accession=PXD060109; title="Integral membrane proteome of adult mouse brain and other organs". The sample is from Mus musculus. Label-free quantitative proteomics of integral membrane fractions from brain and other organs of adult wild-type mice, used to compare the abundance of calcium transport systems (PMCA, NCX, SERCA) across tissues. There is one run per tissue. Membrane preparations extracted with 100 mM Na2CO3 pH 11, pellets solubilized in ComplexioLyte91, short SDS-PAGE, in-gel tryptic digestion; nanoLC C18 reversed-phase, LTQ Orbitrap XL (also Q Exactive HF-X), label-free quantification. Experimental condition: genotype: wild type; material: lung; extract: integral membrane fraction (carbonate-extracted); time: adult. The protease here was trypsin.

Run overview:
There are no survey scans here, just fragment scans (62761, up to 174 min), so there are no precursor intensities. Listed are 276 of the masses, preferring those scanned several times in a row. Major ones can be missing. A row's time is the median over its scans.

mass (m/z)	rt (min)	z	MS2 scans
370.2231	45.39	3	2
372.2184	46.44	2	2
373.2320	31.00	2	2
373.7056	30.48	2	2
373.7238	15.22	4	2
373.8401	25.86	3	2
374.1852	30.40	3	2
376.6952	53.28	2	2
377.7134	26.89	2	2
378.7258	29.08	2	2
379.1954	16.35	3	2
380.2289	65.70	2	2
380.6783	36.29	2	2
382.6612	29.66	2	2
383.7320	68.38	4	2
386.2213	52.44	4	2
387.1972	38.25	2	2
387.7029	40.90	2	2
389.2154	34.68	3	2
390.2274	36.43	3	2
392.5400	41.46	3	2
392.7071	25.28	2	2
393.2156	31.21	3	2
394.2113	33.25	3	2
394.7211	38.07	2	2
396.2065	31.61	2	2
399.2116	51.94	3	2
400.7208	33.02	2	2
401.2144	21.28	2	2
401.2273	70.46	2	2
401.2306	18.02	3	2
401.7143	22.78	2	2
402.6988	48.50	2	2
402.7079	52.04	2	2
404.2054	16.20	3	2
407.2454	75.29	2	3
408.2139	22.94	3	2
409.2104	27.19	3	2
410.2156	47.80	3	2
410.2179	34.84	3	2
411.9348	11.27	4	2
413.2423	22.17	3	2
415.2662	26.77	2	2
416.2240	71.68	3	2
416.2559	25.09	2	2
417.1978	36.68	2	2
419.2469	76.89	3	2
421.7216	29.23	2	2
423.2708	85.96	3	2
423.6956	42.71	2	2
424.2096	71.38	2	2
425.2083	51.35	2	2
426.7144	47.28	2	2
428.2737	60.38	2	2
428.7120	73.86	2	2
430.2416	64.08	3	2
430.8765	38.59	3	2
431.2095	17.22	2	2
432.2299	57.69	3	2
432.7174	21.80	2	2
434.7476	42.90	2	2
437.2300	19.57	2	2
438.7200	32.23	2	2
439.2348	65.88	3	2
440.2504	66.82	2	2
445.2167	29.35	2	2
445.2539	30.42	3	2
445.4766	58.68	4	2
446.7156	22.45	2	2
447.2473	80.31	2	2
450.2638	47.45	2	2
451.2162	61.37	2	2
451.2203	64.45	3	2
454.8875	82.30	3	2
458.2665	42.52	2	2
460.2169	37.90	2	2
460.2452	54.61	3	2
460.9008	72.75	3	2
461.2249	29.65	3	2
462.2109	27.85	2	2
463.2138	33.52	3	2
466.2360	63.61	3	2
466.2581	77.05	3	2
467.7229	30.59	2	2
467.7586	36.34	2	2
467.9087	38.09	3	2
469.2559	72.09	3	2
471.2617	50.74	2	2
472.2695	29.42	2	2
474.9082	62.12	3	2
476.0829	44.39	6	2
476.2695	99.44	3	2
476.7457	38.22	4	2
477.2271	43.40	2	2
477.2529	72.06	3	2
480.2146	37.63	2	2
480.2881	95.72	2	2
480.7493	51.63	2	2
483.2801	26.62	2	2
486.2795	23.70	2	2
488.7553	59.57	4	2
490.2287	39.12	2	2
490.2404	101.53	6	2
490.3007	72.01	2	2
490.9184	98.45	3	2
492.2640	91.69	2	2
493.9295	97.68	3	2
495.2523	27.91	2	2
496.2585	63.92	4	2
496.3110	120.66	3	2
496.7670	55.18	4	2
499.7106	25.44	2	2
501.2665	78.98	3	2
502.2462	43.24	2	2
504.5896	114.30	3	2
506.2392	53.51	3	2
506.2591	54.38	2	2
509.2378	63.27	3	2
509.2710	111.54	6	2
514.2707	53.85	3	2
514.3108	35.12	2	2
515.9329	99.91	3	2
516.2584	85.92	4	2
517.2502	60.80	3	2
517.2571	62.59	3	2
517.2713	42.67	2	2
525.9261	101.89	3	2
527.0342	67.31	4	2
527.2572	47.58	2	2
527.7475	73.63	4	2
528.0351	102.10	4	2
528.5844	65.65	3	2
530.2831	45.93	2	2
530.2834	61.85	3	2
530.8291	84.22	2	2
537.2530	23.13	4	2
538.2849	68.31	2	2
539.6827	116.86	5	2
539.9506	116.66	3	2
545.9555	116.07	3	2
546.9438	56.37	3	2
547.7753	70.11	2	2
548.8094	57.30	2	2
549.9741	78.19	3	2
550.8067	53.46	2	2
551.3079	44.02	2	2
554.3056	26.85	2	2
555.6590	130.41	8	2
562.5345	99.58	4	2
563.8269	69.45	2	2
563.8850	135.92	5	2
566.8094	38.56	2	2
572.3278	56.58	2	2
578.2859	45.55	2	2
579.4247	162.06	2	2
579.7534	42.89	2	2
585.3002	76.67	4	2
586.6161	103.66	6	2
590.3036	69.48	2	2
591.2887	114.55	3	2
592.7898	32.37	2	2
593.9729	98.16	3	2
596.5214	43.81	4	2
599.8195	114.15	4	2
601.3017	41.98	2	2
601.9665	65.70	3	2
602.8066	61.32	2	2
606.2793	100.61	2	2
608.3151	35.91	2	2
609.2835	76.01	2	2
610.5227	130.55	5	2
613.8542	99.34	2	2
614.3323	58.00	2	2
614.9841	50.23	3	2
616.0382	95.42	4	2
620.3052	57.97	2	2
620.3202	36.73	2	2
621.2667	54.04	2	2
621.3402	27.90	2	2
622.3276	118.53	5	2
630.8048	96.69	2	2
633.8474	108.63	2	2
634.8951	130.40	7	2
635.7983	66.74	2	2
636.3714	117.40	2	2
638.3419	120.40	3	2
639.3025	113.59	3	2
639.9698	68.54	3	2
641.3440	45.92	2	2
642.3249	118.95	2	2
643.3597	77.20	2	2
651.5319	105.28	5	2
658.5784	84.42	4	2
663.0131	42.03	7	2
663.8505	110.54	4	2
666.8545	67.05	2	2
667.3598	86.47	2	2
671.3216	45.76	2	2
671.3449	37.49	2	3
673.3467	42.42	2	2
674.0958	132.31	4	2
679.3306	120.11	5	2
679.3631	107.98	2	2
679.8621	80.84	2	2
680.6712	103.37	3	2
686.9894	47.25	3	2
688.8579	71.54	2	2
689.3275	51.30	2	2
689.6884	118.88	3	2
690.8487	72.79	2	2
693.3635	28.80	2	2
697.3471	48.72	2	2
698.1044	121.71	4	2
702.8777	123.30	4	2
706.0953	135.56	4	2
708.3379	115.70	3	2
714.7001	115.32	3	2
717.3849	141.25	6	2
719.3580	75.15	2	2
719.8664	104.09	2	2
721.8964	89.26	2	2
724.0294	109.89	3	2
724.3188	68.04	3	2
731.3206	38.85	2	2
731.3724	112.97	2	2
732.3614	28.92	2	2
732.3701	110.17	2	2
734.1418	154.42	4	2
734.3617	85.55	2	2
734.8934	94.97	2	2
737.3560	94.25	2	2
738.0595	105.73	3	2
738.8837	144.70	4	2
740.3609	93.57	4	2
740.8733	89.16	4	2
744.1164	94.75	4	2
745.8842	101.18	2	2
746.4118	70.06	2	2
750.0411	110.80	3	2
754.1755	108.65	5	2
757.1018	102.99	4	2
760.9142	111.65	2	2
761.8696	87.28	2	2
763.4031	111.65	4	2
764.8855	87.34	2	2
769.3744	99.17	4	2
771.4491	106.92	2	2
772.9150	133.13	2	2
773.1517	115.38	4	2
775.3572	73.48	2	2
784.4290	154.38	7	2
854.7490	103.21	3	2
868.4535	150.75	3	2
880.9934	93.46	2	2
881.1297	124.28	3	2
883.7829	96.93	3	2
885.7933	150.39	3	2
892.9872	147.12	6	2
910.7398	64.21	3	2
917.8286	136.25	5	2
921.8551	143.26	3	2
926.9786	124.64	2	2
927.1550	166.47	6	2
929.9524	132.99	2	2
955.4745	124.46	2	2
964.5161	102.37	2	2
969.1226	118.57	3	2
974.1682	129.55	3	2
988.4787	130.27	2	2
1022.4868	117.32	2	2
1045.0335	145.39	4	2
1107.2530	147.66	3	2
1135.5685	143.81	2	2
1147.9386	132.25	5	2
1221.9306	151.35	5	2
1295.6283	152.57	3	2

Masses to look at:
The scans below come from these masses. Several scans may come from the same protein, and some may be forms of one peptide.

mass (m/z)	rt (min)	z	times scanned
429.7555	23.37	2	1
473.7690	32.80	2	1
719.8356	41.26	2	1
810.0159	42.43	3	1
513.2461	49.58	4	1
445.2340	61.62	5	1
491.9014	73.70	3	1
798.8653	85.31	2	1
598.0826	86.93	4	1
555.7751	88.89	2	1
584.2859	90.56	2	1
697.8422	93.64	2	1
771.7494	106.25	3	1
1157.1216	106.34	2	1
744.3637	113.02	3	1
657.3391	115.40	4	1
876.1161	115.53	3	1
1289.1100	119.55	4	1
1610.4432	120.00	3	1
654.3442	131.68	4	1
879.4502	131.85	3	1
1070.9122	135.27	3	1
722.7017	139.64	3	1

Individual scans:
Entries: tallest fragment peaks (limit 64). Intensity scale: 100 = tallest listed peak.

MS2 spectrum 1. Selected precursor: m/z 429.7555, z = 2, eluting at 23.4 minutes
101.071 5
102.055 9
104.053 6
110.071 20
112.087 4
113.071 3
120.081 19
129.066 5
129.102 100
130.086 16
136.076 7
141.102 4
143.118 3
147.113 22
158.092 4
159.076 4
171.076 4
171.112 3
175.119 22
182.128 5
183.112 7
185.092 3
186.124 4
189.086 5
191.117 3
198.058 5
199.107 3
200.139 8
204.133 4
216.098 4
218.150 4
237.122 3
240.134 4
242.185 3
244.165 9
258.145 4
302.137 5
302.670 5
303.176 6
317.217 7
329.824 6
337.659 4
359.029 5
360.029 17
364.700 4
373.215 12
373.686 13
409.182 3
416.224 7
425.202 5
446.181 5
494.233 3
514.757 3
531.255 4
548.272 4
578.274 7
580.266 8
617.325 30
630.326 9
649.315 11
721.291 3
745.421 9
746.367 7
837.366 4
Annotated peaks:
y1	147.11
y3	317.22
y6	617.33
y7	745.42
y7++	373.22
b2	242.19
y1-H2O	129.10
y1-NH3	130.09
y7-NH3++	364.70
First choice: LKANDGLK [95%]
Protein: Receptor-type tyrosine-protein phosphatase F (Ptprf, A2A8L5)

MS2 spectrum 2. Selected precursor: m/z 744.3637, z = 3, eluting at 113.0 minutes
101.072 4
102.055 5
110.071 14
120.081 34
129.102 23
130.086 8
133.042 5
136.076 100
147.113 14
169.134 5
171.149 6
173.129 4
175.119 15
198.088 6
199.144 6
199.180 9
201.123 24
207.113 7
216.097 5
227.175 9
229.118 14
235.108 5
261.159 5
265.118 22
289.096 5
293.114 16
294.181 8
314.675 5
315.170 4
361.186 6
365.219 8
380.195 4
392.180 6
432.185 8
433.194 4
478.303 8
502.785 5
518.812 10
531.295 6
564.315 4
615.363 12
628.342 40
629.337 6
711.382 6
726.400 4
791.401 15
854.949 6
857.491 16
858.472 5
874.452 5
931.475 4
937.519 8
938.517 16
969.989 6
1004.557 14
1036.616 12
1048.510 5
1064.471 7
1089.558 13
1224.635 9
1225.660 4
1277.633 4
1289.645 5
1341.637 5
Annotated peaks:
y1	147.11
y2	294.18
y3	365.22
y4	478.30
y5	615.36
y7	857.49
y8	1004.56
y8++	502.79
y10	1224.64
y15++	854.95
y17++	969.99
b2	293.11
b10	1064.47
y1-H2O	129.10
y1-NH3	130.09
y6-H2O	726.40
a2	265.12
internal-FL	261.16
internal-LEH	380.20
immonium E	102.06
immonium H	110.07
immonium F	120.08
immonium Y	136.08
First choice: YETEKNNGAGYFLEHLAFK [99%]
Protein: Cytochrome b-c1 complex subunit 1, mitochondrial (Uqcrc1, Q9CZ13)

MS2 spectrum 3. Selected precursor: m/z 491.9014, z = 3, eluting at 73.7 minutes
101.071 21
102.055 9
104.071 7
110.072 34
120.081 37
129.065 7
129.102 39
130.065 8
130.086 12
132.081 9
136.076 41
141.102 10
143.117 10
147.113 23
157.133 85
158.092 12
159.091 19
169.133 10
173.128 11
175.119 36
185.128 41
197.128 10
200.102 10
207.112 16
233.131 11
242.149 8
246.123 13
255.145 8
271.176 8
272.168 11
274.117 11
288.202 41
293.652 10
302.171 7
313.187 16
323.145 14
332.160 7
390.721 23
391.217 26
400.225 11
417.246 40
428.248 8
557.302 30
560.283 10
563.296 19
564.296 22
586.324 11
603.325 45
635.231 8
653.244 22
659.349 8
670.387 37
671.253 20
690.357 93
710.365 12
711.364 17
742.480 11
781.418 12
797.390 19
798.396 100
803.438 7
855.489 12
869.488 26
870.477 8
Annotated peaks:
y1	175.12
y2	288.20
y3	417.25
y4	603.33
y5	690.36
y6	803.44
b3	323.15
b6	671.25
y2-NH3	271.18
y4-NH3++	293.65
b6-H2O	653.24
a2	158.09
internal-TSI	302.17
immonium E	102.06
immonium H	110.07
immonium W	159.09
First choice: NAHC(cam)TSISWELR [99%]
Protein: GPI-anchor transamidase component PIGT (Pigt, Q8BXQ2)

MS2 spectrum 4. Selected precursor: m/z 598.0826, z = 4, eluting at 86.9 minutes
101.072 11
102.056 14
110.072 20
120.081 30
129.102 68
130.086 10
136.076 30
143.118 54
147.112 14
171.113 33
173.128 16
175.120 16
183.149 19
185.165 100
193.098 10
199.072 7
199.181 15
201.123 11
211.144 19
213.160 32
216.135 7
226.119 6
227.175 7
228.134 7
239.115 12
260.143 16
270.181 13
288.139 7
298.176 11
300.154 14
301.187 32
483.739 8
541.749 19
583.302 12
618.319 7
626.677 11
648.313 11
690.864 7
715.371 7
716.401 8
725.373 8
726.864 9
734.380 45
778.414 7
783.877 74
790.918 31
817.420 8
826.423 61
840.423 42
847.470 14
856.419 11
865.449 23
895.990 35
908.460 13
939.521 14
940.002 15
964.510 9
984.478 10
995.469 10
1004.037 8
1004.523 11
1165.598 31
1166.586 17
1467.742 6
Annotated peaks:
y1	147.11
y3	301.19
y7	716.40
y11	1165.60
y11++	583.30
y13++	690.86
y14	1467.74
y14++	734.38
y15++	790.92
y16++	847.47
y17++	895.99
y18++	939.52
y18+++	626.68
y19++	1004.04
b2	213.16
b3	270.18
y1-H2O	129.10
y1-NH3	130.09
y14-H2O++	725.37
a2	185.17
internal-SPL	298.18
internal-GLE	300.15
immonium Q	101.07
immonium E	102.06
immonium H	110.07
First choice: VLGLESPLISSKPQSHSLNTPGK [99%]
Protein: Rho guanine nucleotide exchange factor 12 (Arhgef12, Q8R4H2)

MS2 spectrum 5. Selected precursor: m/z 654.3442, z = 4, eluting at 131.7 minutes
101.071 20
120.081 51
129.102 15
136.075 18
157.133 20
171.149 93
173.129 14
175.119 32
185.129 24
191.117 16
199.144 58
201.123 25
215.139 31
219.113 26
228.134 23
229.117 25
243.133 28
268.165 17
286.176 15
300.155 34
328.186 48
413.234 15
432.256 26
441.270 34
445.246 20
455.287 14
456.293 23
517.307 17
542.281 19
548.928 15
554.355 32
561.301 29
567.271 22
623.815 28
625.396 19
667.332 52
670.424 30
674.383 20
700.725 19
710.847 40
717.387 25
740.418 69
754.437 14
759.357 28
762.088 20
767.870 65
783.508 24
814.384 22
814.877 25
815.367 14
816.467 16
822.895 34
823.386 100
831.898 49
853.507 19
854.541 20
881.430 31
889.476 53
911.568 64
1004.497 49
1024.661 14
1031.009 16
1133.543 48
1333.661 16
Annotated peaks:
y1	175.12
y3	432.26
y4	561.30
y5	674.38
y7	889.48
y8	1004.50
y9	1133.54
y9++	567.27
y10++	623.82
y11	1333.66
y11++	667.33
y12++	710.85
y13++	767.87
y14++	831.90
y15++	881.43
y18++	1031.01
b2	199.14
b3	328.19
b4	441.27
b5	554.36
b6	625.40
b7	740.42
b8	853.51
y13-NH3++	759.36
y14-H2O++	822.90
y14-NH3++	823.39
a2	171.15
internal-LA-CO	157.13
internal-SL-CO	173.13
internal-LA	185.13
internal-SL	201.12
internal-EL-CO	215.14
internal-VQ	228.13
internal-VE	229.12
internal-EL	243.13
internal-LAD	300.16
internal-VELL	455.29
immonium Q	101.07
First choice: VVELLADIVQNSSLEDSQIEKER [99%]
Protein: Cytochrome b-c1 complex subunit 1, mitochondrial (Uqcrc1, Q9CZ13)

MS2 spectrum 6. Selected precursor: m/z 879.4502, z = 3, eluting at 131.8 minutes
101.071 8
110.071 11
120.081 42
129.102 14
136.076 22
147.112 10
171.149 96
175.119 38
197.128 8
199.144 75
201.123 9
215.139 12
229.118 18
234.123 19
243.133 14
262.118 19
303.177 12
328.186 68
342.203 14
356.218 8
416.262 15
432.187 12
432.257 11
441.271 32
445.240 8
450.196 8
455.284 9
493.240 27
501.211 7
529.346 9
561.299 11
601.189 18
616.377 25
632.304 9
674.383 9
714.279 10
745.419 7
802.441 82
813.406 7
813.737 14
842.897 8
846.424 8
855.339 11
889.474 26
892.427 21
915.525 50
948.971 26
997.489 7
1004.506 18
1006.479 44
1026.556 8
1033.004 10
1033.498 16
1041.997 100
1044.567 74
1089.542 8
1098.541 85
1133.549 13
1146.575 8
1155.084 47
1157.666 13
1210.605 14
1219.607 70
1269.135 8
Compared with scan 5, this peptide measures about 21.98 Da heavier. The peaks in common include scan 5's b3, b4, y1, y3, y4, y5, y7 and y8. Moved by the same mass, divided by the ion's charge: that scan's y14++ to 842.90, y15++ to 892.43, y18++ to 1042.00.
Annotated peaks:
y1	175.12
y3	432.26
y4	561.30
y5	674.38
y6	802.44
y7	889.47
y7++	445.24
y8	1004.51
y14++	842.90
y15++	892.43
y16++	948.97
y17++	1006.48
y18++	1042.00
y19++	1098.54
y20++	1155.08
y21++	1219.61
y21+++	813.41
y22++	1269.14
y22+++	846.42
b2	199.14
b3	328.19
b4	441.27
y19-H2O++	1089.54
y20-NH3++	1146.58
y21-H2O++	1210.61
a2	171.15
internal-SL	201.12
internal-EL-CO	215.14
internal-VE	229.12
internal-EL	243.13
internal-VEL	342.20
internal-ELL	356.22
internal-VELL	455.28
immonium Q	101.07
y21+++ isotope	813.74
First choice: VVELLADIVQNSSLEDSQIEKER + a sodium ion in place of a proton (+21.982 Da) (site open) [90%]
Protein: Cytochrome b-c1 complex subunit 1, mitochondrial (Uqcrc1, Q9CZ13)

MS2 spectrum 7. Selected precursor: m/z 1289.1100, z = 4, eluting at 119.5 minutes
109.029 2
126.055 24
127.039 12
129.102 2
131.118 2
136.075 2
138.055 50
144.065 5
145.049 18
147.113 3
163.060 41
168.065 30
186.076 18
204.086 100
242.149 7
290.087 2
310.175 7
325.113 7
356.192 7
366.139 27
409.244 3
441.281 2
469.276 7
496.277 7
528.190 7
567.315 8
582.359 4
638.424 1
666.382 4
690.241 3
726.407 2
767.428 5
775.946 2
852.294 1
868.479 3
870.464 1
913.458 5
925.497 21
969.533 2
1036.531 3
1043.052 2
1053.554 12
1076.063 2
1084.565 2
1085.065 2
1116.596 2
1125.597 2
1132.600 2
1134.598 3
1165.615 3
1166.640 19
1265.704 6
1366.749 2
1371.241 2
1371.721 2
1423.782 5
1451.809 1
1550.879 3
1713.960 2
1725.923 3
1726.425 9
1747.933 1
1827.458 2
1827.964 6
Annotated peaks:
y1	147.11
y2	310.18
y3	409.24
y4	496.28
y5	567.32
y6	666.38
y7	767.43
y8	868.48
y9	925.50
y10	1053.55
y11	1166.64
y12	1265.70
y13	1366.75
y14	1423.78
b2	242.15
b3	356.19
b4	469.28
b5	582.36
b8	913.46
b13	1451.81
b13++	726.41
b14	1550.88
b14++	775.95
b19++	1043.05
y1-H2O	129.10
y10-NH3	1036.53
b20-H2O++	1084.57
b20-NH3++	1085.07
b21-NH3++	1134.60
a4	441.28
HexNAc fragment	138.06
HexNAc fragment	144.07
HexNAc-2H2O	168.07
HexNAc-H2O	186.08
HexNAc	204.09
HexHexNAc	366.14
Hex2HexNAc	528.19
Y0++	1725.92
Y1++	1827.46
internal-PKITVV	638.42
immonium Y	136.08
Y0++ isotope	1726.43
Y1++ isotope	1827.96
First choice: IQNILSEDPKITVVYAEN(HexNAc2Hex8)GTVLQGTTVASVYK [90%]
Protein: Serum paraoxonase/arylesterase 1 (Pon1, P52430)

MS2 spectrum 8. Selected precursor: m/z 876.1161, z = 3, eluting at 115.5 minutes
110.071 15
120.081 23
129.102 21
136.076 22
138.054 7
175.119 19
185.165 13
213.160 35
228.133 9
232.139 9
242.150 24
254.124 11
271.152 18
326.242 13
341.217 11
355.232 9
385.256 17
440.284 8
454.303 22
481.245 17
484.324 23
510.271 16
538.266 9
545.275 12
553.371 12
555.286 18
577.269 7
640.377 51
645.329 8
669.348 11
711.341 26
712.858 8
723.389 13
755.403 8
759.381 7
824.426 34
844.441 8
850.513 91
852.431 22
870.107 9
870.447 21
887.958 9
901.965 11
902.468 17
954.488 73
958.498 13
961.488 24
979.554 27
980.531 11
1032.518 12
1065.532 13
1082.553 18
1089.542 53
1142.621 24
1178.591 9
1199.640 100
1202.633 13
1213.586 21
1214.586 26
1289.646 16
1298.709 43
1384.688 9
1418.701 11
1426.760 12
Annotated peaks:
y1	175.12
y6	711.34
y7	824.43
y8	961.49
y8++	481.25
y9	1032.52
y10	1089.54
y10++	545.28
y11	1202.63
y12	1289.65
y12++	645.33
y13	1418.70
y14++	759.38
y16++	887.96
y22++	1178.59
b2	271.15
b7	723.39
b8	852.43
b9	980.53
b10++	555.29
b12++	669.35
b13++	712.86
b17++	901.97
b18++	958.50
b2-NH3	254.12
prec-H2O+++	870.11
prec-NH3+++	870.45
internal-IGA	242.15
immonium H	110.07
immonium Y	136.08
b17++ isotope	902.47
First choice: NRPGNALEKEVESIGAHLNAYSTR [99%]
Protein: Cytochrome b-c1 complex subunit 1, mitochondrial (Uqcrc1, Q9CZ13)
Likely co-fragmented peptide: VLIQVGYEPLPPTIGR, 2+, precursor 876.51. Ions: b2 213.16, y2 232.14, b3 326.24, b4 454.30, b5 553.37, y6 640.38, y8 850.51, y9 979.55, y10 1142.62, y11 1199.64, y12 1298.71, y13 1426.76

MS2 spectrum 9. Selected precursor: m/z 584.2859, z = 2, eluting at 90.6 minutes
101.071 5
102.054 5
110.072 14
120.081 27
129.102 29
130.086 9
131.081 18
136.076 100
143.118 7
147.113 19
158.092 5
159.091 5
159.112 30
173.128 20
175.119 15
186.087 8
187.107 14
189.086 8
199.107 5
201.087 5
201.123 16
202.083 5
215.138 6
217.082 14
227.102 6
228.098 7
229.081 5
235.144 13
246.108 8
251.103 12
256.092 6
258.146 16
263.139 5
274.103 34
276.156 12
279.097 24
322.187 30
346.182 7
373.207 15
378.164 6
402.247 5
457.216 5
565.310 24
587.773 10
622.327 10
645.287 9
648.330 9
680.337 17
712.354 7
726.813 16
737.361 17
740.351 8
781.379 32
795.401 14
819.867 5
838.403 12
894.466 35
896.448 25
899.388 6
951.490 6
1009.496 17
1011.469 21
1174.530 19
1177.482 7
Annotated peaks:
y1	175.12
y3	402.25
y4	565.31
y5	680.34
y6	781.38
y7	894.47
y8	1009.50
b2	274.10
y1-NH3	158.09
b2-H2O	256.09
a1	131.08
a2	246.11
immonium Y	136.08
First choice: (cam)-TDLTDYLNR [60%]; TD(cam)LTDYLNR [10%]
Same sequence; the site is what is uncertain.
Protein: Cytochrome b-c1 complex subunit 1, mitochondrial (Uqcrc1, Q9CZ13), if the peptide is right

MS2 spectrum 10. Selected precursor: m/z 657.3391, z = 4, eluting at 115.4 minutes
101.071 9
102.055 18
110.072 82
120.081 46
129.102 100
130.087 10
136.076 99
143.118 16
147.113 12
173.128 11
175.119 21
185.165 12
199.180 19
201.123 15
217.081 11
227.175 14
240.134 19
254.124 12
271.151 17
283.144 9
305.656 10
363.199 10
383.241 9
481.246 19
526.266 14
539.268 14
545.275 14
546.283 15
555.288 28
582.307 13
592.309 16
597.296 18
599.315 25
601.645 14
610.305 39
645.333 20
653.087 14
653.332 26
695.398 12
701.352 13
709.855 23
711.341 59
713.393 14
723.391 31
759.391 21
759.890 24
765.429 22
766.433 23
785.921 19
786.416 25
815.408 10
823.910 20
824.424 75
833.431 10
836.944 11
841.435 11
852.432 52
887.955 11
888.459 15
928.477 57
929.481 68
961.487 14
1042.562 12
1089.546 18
Same neutral mass as scan 8, in a different charge state and at about the same time. The peaks in common include that scan's y7, y8, y8++, y10, y10++, y12++, y14++ and y16++.
Annotated peaks:
y1	175.12
y3	363.20
y4	526.27
y5	597.30
y6	711.34
y7	824.42
y8	961.49
y8++	481.25
y10	1089.55
y10++	545.28
y12++	645.33
y13++	709.86
y14++	759.39
y15++	823.91
y16++	887.96
y16+++	592.31
b2	271.15
b5	539.27
b6	610.31
b6++	305.66
b7	723.39
b8	852.43
b10++	555.29
b16++	833.43
b17+++	601.65
b2-NH3	254.12
b10-H2O++	546.28
a6	582.31
a7	695.40
prec-NH3++++	653.09
internal-SI-CO	173.13
internal-SI	201.12
internal-ES	217.08
immonium E	102.06
immonium H	110.07
immonium Y	136.08
prec-NH3++++ isotope	653.33
y14++ isotope	759.89
y16++ isotope	888.46
First choice: NRPGNALEKEVESIGAHLNAYSTR [99%]
Protein: Cytochrome b-c1 complex subunit 1, mitochondrial (Uqcrc1, Q9CZ13)

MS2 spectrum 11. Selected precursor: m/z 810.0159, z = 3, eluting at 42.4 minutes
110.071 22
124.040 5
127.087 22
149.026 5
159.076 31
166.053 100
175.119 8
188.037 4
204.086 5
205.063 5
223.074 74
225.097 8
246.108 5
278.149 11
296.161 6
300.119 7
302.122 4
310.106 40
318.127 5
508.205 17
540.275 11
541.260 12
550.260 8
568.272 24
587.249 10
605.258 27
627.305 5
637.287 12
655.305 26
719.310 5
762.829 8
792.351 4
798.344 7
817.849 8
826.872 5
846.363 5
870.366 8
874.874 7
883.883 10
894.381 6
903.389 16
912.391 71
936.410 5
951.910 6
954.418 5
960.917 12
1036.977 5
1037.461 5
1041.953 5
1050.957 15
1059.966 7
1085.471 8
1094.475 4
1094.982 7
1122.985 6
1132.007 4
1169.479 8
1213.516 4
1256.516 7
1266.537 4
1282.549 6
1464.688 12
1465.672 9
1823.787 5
Annotated peaks: no assignments
First choice: none found

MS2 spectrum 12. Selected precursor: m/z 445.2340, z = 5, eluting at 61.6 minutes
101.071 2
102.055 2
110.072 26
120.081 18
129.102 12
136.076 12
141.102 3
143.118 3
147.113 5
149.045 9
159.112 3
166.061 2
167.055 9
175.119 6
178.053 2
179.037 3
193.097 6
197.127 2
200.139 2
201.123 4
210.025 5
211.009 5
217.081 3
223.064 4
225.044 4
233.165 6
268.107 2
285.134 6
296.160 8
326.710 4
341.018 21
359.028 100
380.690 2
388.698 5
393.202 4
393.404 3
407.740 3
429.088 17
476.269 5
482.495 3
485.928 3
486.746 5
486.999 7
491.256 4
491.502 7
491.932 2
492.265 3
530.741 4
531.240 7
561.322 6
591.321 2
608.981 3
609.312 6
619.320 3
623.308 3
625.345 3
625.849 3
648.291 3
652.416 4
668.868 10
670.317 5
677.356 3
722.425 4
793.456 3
Annotated peaks:
y1	175.12
y6++	407.74
y7++	476.27
y9++	561.32
y10++	625.35
y11++	668.87
y12+++	491.93
y15+++	608.98
y16^5	393.20
a2	233.17
immonium Q	101.07
immonium H	110.07
immonium F	120.08
immonium Y	136.08
y16^5 isotope	393.40
y12+++ isotope	492.27
y15+++ isotope	609.31
y10++ isotope	625.85
First choice: LFHTSYHSQAVHIRPIC(cam)R [90%]
Protein: GPI-anchor transamidase component PIGT (Pigt, Q8BXQ2)

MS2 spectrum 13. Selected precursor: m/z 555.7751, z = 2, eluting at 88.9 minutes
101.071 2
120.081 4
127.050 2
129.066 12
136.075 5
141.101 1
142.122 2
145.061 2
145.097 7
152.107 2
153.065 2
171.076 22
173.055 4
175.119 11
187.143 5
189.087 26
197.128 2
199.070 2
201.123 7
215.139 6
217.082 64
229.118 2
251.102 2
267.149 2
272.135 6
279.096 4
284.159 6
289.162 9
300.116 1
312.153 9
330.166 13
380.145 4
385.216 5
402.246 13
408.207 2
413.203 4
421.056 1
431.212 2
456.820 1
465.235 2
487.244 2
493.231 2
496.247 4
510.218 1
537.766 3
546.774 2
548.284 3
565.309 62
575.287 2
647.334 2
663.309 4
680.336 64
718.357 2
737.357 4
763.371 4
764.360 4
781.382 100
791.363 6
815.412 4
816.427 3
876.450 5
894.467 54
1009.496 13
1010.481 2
Annotated peaks:
y1	175.12
y2	289.16
y3	402.25
y4	565.31
y5	680.34
y6	781.38
y7	894.47
y8	1009.50
b2	217.08
b3	330.17
b4	431.21
y2-NH3	272.14
y3-NH3	385.22
y4-NH3	548.28
y5-NH3	663.31
y6-H2O	763.37
y6-NH3	764.36
y7-H2O	876.45
y8-H2O++	496.25
b2-H2O	199.07
b3-H2O	312.15
b4-H2O	413.20
a2	189.09
prec-H2O++	546.77
internal-LT-CO	187.14
internal-LT-H2O	197.13
internal-DL-CO	201.12
internal-LT	215.14
internal-DL	229.12
internal-DY-CO	251.10
internal-DY	279.10
internal-TDY	380.15
internal-LTDY	493.23
immonium Y	136.08
First choice: TDLTDYLNR [99%]
Protein: Cytochrome b-c1 complex subunit 1, mitochondrial (Uqcrc1, Q9CZ13)

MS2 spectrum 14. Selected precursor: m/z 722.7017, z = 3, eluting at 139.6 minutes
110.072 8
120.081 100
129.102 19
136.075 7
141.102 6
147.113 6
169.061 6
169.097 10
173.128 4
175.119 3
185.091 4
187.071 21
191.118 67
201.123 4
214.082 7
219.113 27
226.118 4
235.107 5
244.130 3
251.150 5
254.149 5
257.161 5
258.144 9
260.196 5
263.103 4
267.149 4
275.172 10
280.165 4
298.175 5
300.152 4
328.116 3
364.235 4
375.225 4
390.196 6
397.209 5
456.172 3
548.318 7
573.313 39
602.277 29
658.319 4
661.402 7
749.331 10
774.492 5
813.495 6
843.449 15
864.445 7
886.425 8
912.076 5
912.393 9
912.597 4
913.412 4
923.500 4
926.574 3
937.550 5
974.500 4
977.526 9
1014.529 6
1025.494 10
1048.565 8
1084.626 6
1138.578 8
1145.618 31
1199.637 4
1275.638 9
Annotated peaks:
y1	147.11
y2	275.17
y3	390.20
y5	602.28
y8	1025.49
y9	1138.58
y10	1275.64
y14++	843.45
y16++	974.50
b2	219.11
y1-H2O	129.10
y2-H2O	257.16
y2-NH3	258.14
a2	191.12
internal-SL-CO	173.13
internal-PS	185.09
internal-SL	201.12
internal-FD-CO	235.11
internal-LH	251.15
internal-FD	263.10
internal-PSL-H2O	280.17
internal-PSL	298.18
internal-PDD	328.12
internal-LLH	364.24
internal-PDDQ	456.17
internal-PSLLH	548.32
internal-PSLLHL	661.40
immonium H	110.07
immonium F	120.08
immonium Y	136.08
First choice: AFFDPSLLHLLYFPDDQK [99%]
Protein: GPI-anchor transamidase component PIGS (Pigs, Q6PD26)

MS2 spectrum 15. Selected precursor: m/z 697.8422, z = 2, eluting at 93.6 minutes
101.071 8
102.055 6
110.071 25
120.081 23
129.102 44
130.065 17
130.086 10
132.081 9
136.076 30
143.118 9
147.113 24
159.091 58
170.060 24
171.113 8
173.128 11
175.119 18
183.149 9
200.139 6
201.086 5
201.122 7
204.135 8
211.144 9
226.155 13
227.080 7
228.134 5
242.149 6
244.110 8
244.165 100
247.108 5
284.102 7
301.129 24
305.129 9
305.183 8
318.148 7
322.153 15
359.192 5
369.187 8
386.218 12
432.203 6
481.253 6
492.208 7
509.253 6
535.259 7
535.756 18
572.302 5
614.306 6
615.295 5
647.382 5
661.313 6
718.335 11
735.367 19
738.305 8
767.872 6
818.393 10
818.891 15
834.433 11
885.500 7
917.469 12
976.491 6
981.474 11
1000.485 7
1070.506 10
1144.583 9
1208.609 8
Annotated peaks:
y1	147.11
y2	244.17
y3	359.19
y5	572.30
y6	735.37
y7	834.43
y8	981.47
b2	244.11
b3	301.13
y1-H2O	129.10
y1-NH3	130.09
y2-H2O	226.16
y6-NH3	718.34
y8-CH4SO	917.47
internal-GGI	228.13
internal-GIM(ox)	318.15
internal-YNVD	492.21
immonium Y	136.08
immonium W	159.09
First choice: WGGIM(ox)VYNVDPK [99%]
Protein: GPI-anchor transamidase component PIGS (Pigs, Q6PD26)

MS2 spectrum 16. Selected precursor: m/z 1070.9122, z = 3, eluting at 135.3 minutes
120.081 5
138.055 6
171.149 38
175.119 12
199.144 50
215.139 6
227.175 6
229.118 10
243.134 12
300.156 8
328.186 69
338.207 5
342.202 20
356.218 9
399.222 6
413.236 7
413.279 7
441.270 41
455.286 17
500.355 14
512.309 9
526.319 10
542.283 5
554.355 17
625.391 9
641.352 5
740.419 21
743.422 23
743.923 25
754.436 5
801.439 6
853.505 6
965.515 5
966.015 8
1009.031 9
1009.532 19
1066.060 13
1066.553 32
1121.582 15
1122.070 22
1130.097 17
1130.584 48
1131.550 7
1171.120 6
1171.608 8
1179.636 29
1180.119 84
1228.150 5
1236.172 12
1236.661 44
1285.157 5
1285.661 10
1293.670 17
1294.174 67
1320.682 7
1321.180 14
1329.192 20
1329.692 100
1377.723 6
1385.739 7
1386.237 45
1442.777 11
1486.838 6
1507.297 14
Against scan 5, this peptide measures about 596.37 Da heavier. Recurring here: scan 5's b2, b3, b4, b5, b6, b7, b8 and y1. Moved by the same mass, divided by the ion's charge: scan 5's y11++ to 965.52 (y16++ here), y12++ to 1009.03 (y17++ here), y13++ to 1066.06 (y18++ here), y18++ to 1329.19 (y23++ here).
Annotated peaks:
y1	175.12
y4	500.36
y12++	743.42
y16++	965.52
y17++	1009.03
y18++	1066.06
y22++	1293.67
y23++	1329.19
y24++	1385.74
b2	199.14
b3	328.19
b4	441.27
b5	554.36
b6	625.39
b7	740.42
b8	853.51
y22-NH3++	1285.16
y23-NH3++	1320.68
a2	171.15
internal-LAD	300.16
internal-ELL-H2O	338.21
internal-VEL	342.20
internal-ELL	356.22
internal-ADIV	399.22
internal-VELL	455.29
y12++ isotope	743.92
y16++ isotope	966.02
y17++ isotope	1009.53
y18++ isotope	1066.55
y22-NH3++ isotope	1285.66
y23-NH3++ isotope	1321.18
First choice: VVELLADIVQNSSLEDSQIEKERDVILR [99%]
Protein: Cytochrome b-c1 complex subunit 1, mitochondrial (Uqcrc1, Q9CZ13)

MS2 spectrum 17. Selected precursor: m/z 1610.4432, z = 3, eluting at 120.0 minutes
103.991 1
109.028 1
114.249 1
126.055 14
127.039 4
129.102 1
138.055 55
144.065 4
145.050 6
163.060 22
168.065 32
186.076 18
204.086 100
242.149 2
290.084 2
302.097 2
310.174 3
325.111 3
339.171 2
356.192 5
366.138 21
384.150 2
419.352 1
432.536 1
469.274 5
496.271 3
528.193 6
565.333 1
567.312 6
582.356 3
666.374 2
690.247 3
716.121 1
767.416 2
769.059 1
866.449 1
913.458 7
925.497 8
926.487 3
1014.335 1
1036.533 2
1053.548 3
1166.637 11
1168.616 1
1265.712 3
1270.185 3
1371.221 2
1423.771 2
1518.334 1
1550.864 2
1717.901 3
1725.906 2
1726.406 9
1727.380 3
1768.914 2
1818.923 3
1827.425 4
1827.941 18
Annotated peaks:
y2	310.17
y4	496.27
y5	567.31
y6	666.37
y7	767.42
y9	925.50
y10	1053.55
y11	1166.64
y12	1265.71
y14	1423.77
b2	242.15
b3	356.19
b4	469.27
b5	582.36
b8	913.46
b14	1550.86
y1-H2O	129.10
y10-NH3	1036.53
b3-NH3	339.17
b5-NH3	565.33
HexNAc fragment	138.06
HexNAc fragment	144.07
HexNAc-2H2O	168.07
HexNAc-H2O	186.08
HexNAc	204.09
HexHexNAc	366.14
Hex2HexNAc	528.19
Y0++	1725.91
Y1++	1827.43
First choice: IQNILSEDPKITVVYAEN(HexNAc2Hex6)GTVLQGTTVASVYK [90%]
Protein: Serum paraoxonase/arylesterase 1 (Pon1, P52430)

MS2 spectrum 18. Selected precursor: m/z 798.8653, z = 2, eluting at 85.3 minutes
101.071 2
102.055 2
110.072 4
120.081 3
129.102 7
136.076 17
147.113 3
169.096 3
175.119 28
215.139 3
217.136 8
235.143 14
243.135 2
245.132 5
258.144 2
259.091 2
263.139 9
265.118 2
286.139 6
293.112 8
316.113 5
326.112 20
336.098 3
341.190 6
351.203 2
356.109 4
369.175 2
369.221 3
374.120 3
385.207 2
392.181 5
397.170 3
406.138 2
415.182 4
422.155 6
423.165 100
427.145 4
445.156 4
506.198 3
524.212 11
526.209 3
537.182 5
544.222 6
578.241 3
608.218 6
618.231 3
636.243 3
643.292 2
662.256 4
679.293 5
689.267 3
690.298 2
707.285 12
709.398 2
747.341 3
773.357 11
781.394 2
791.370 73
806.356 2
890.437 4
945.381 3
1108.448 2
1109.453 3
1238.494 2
Annotated peaks:
y1	175.12
y2	326.11
y3	423.17
y4	524.21
y7	791.37
y8	890.44
b2	263.14
b3	392.18
b5	636.24
b6	707.29
b7	806.36
y3-NH3	406.14
y4-H2O	506.20
y7-H2O	773.36
a2	235.14
a6	679.29
internal-LT	215.14
internal-EE	259.09
internal-YE-CO	265.12
internal-DAV	286.14
internal-YE	293.11
internal-EDA	316.11
internal-EED-H2O	356.11
internal-EED	374.12
internal-EDAV	415.18
internal-YEE	422.16
internal-EEDA	445.16
internal-YEED	537.18
immonium E	102.06
immonium Y	136.08
First choice: VYEEDAVPGLTPC(triox)R [90%]
Protein: Cytochrome b-c1 complex subunit 1, mitochondrial (Uqcrc1, Q9CZ13)

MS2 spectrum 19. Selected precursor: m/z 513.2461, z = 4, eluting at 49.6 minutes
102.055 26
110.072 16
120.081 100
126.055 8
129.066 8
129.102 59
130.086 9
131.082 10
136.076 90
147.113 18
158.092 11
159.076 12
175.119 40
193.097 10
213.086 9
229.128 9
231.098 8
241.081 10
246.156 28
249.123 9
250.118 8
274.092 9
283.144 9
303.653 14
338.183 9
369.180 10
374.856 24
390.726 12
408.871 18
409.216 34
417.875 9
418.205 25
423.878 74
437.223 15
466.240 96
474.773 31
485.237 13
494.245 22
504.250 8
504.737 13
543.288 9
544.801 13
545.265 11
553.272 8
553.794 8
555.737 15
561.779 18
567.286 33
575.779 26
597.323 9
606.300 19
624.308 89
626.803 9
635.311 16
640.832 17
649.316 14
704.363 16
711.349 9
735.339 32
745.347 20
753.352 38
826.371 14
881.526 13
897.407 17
Annotated peaks: no assignments
First choice: unknown

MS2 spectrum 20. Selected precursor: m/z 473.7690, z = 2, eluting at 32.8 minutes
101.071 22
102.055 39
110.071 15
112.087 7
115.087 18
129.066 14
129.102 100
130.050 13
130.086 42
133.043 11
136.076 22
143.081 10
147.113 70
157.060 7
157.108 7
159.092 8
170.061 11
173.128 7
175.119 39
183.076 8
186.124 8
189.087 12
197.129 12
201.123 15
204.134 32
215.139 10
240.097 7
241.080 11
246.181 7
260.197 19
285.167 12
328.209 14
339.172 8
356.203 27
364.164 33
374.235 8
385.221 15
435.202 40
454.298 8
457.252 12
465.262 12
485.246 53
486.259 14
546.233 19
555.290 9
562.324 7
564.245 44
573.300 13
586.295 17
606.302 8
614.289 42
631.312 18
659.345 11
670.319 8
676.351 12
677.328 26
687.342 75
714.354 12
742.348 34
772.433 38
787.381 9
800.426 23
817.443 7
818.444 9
Annotated peaks:
y1	147.11
y2	260.20
y3	374.24
y5	562.32
y6++	339.17
b3	385.22
b4	486.26
b5	573.30
b6	687.34
b7	800.43
y1-H2O	129.10
y1-NH3	130.09
y6-H2O	659.35
y7-H2O	772.43
b5-H2O	555.29
b6-NH3	670.32
prec-NH3++	465.26
immonium R-NH3	112.09
First choice: RLDTSNLK [99%]
Protein: Rho guanine nucleotide exchange factor 12 (Arhgef12, Q8R4H2)
Likely co-fragmented peptide: RQAEEQLEAC(cam)GK, 3+, precursor 473.56. Ions: y2 204.13, b2 285.17, b3 356.20, y3 364.16, y4 435.20, b4 485.25, y5 564.25, b5 614.29, y6 677.33, b6 742.35

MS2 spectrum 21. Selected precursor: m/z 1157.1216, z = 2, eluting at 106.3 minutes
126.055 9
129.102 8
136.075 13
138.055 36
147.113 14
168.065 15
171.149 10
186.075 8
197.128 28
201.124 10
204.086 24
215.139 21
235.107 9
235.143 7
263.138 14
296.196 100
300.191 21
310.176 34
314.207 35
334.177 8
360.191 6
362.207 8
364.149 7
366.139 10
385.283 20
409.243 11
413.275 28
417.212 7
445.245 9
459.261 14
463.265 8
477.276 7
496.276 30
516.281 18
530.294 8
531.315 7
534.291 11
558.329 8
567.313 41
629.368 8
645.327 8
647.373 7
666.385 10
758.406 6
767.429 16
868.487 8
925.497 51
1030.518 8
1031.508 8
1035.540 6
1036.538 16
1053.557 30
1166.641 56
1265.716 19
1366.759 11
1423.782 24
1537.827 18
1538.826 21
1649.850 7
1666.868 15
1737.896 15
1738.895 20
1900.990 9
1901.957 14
Annotated peaks:
y1	147.11
y2	310.18
y3	409.24
y4	496.28
y5	567.31
y6	666.39
y7	767.43
y8	868.49
y9	925.50
y10	1053.56
y11	1166.64
y12	1265.72
y13	1366.76
y14	1423.78
y15	1537.83
y16	1666.87
y17	1737.90
b2	215.14
b3	314.21
b4	413.28
b6	647.37
y1-H2O	129.10
y10-H2O	1035.54
y10-NH3	1036.54
y16-NH3	1649.85
b2-H2O	197.13
b3-H2O	296.20
b5-H2O	558.33
b6-H2O	629.37
b7-H2O	758.41
b10-H2O	1030.52
b10-NH3	1031.51
a4	385.28
internal-TV	201.12
internal-YA	235.11
internal-VY-CO	235.14
internal-VY	263.14
internal-TVV	300.19
internal-VYA	334.18
internal-VVY	362.21
internal-YAE	364.15
immonium Y	136.08
y15 isotope	1538.83
y17 isotope	1738.90
First choice: ITVVYAENGTVLQGTTVASVYK [99%]
Protein: Serum paraoxonase/arylesterase 1 (Pon1, P52430)

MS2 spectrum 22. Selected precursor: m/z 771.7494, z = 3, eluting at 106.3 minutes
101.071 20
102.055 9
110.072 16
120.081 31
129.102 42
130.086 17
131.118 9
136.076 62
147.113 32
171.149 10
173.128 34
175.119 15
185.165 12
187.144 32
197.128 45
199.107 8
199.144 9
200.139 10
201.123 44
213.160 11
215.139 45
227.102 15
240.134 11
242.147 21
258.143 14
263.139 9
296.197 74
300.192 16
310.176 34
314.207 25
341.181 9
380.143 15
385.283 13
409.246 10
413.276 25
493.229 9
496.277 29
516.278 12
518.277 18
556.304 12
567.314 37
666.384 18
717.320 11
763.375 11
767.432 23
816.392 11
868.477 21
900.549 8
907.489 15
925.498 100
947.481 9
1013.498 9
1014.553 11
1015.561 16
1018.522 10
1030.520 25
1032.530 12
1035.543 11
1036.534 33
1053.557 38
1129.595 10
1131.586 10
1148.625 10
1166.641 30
Same neutral mass as scan 21, at another charge and at about the same time. Recurring here: scan 21's y4, y5, y6, y7, y8, y9, y10 and y11.
Annotated peaks:
y1	147.11
y2	310.18
y3	409.25
y4	496.28
y5	567.31
y6	666.38
y7	767.43
y8	868.48
y9	925.50
y10	1053.56
y11	1166.64
b2	215.14
b3	314.21
b4	413.28
b9	947.48
y1-H2O	129.10
y1-NH3	130.09
y9-H2O	907.49
y10-H2O	1035.54
y10-NH3	1036.53
y10-H2O++	518.28
y11-H2O	1148.63
b2-H2O	197.13
b3-H2O	296.20
b10-H2O	1030.52
b11-H2O	1129.60
a2	187.14
a4	385.28
internal-VV-CO	171.15
internal-TV-CO	173.13
internal-VL-CO	185.17
internal-VV	199.14
internal-TV	201.12
internal-VL	213.16
internal-GTV-H2O	240.13
internal-GTV	258.14
internal-VY	263.14
internal-TVV	300.19
immonium Q	101.07
immonium E	102.06
immonium Y	136.08
First choice: ITVVYAENGTVLQGTTVASVYK [99%]
Protein: Serum paraoxonase/arylesterase 1 (Pon1, P52430)

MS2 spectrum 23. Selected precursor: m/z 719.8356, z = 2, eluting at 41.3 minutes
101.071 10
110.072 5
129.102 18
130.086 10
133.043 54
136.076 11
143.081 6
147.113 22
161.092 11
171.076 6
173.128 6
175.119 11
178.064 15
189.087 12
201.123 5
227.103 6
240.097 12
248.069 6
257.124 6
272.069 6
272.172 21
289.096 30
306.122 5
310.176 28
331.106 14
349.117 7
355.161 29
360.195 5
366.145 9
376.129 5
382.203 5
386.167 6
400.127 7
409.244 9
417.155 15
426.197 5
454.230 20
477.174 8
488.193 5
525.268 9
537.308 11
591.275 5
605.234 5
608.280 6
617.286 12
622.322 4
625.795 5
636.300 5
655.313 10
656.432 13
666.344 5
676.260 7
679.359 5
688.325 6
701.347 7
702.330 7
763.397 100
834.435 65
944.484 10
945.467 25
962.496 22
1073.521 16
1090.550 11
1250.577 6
Annotated peaks:
y1	147.11
y2	310.18
y3	409.24
y4	537.31
y5	666.34
y6	763.40
y6++	382.20
y7	834.44
y8	962.50
y9	1090.55
y10	1250.58
y10++	625.80
b2	189.09
b3	349.12
b4	477.17
b5	605.23
y1-H2O	129.10
y1-NH3	130.09
y8-H2O	944.48
y8-NH3	945.47
y9-NH3	1073.52
y10-NH3++	617.29
b2-H2O	171.08
b3-H2O	331.11
a2	161.09
internal-PE	227.10
internal-SC(cam)	248.07
internal-QQ	257.12
internal-C(cam)Q	289.10
internal-PEQ	355.16
internal-SC(cam)Q	376.13
internal-C(cam)QQ	417.16
internal-QAPE	426.20
internal-PEQV	454.23
internal-C(cam)QQA	488.19
immonium Q	101.07
immonium C(cam)	133.04
immonium Y	136.08
First choice: TSC(cam)QQAPEQVYK [99%]
Protein: Cholinephosphotransferase 1 (Chpt1, Q8C025)

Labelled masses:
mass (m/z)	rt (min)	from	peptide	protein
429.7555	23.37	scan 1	LKANDGLK	Ptprf
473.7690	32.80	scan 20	RLDTSNLK	Arhgef12
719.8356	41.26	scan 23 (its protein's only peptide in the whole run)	TSC(cam)QQAPEQVYK	Chpt1 (rests on one peptide)
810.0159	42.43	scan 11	unknown	-
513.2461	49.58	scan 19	unknown	-
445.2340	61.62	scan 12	LFHTSYHSQAVHIRPIC(cam)R	Pigt
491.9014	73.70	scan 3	NAHC(cam)TSISWELR	Pigt
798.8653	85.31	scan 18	VYEEDAVPGLTPC(triox)R	Uqcrc1
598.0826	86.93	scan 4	VLGLESPLISSKPQSHSLNTPGK	Arhgef12
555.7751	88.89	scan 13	TDLTDYLNR	Uqcrc1
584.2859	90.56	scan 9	(cam)-TDLTDYLNR (uncertain)	Uqcrc1, if the peptide is right
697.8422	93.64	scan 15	WGGIM(ox)VYNVDPK	Pigs
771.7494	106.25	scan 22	ITVVYAENGTVLQGTTVASVYK	Pon1
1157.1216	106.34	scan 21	ITVVYAENGTVLQGTTVASVYK	Pon1
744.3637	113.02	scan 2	YETEKNNGAGYFLEHLAFK	Uqcrc1
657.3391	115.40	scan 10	NRPGNALEKEVESIGAHLNAYSTR	Uqcrc1
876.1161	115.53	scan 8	NRPGNALEKEVESIGAHLNAYSTR	Uqcrc1
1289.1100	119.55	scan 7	IQNILSEDPKITVVYAEN(HexNAc2Hex8)GTVLQGTTVASVYK	Pon1
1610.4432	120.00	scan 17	IQNILSEDPKITVVYAEN(HexNAc2Hex6)GTVLQGTTVASVYK	Pon1
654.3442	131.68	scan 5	VVELLADIVQNSSLEDSQIEKER	Uqcrc1
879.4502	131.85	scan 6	VVELLADIVQNSSLEDSQIEKER with a sodium ion in place of a proton (+21.982 Da) (unlocalised)	Uqcrc1
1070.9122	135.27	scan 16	VVELLADIVQNSSLEDSQIEKERDVILR	Uqcrc1
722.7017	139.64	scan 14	AFFDPSLLHLLYFPDDQK	Pigs

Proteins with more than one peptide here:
- Scans 2, 5, 6, 8, 10, 13, 16 and 18: 6 peptides of Cytochrome b-c1 complex subunit 1, mitochondrial (Uqcrc1, Q9CZ13). These scans cover residues 81-99, 103-126, 143-170, 214-222 and 256-269 of its 480 residues. Scan 9 may belong here too.
- Scans 3 and 12: 2 peptides of GPI-anchor transamidase component PIGT (Pigt, Q8BXQ2). These scans cover residues 214-243 of its 582 residues.
- Scans 4 and 20: 2 peptides of Rho guanine nucleotide exchange factor 12 (Arhgef12, Q8R4H2). These scans cover residues 993-1000 and 1180-1202 of its 1543 residues.
- Scans 7, 17, 21 and 22: 2 peptides of Serum paraoxonase/arylesterase 1 (Pon1, P52430). These scans cover residues 307-338 of its 355 residues.
- Scans 14 and 15: 2 peptides of GPI-anchor transamidase component PIGS (Pigs, Q6PD26). These scans cover residues 356-367 and 501-518 of its 555 residues.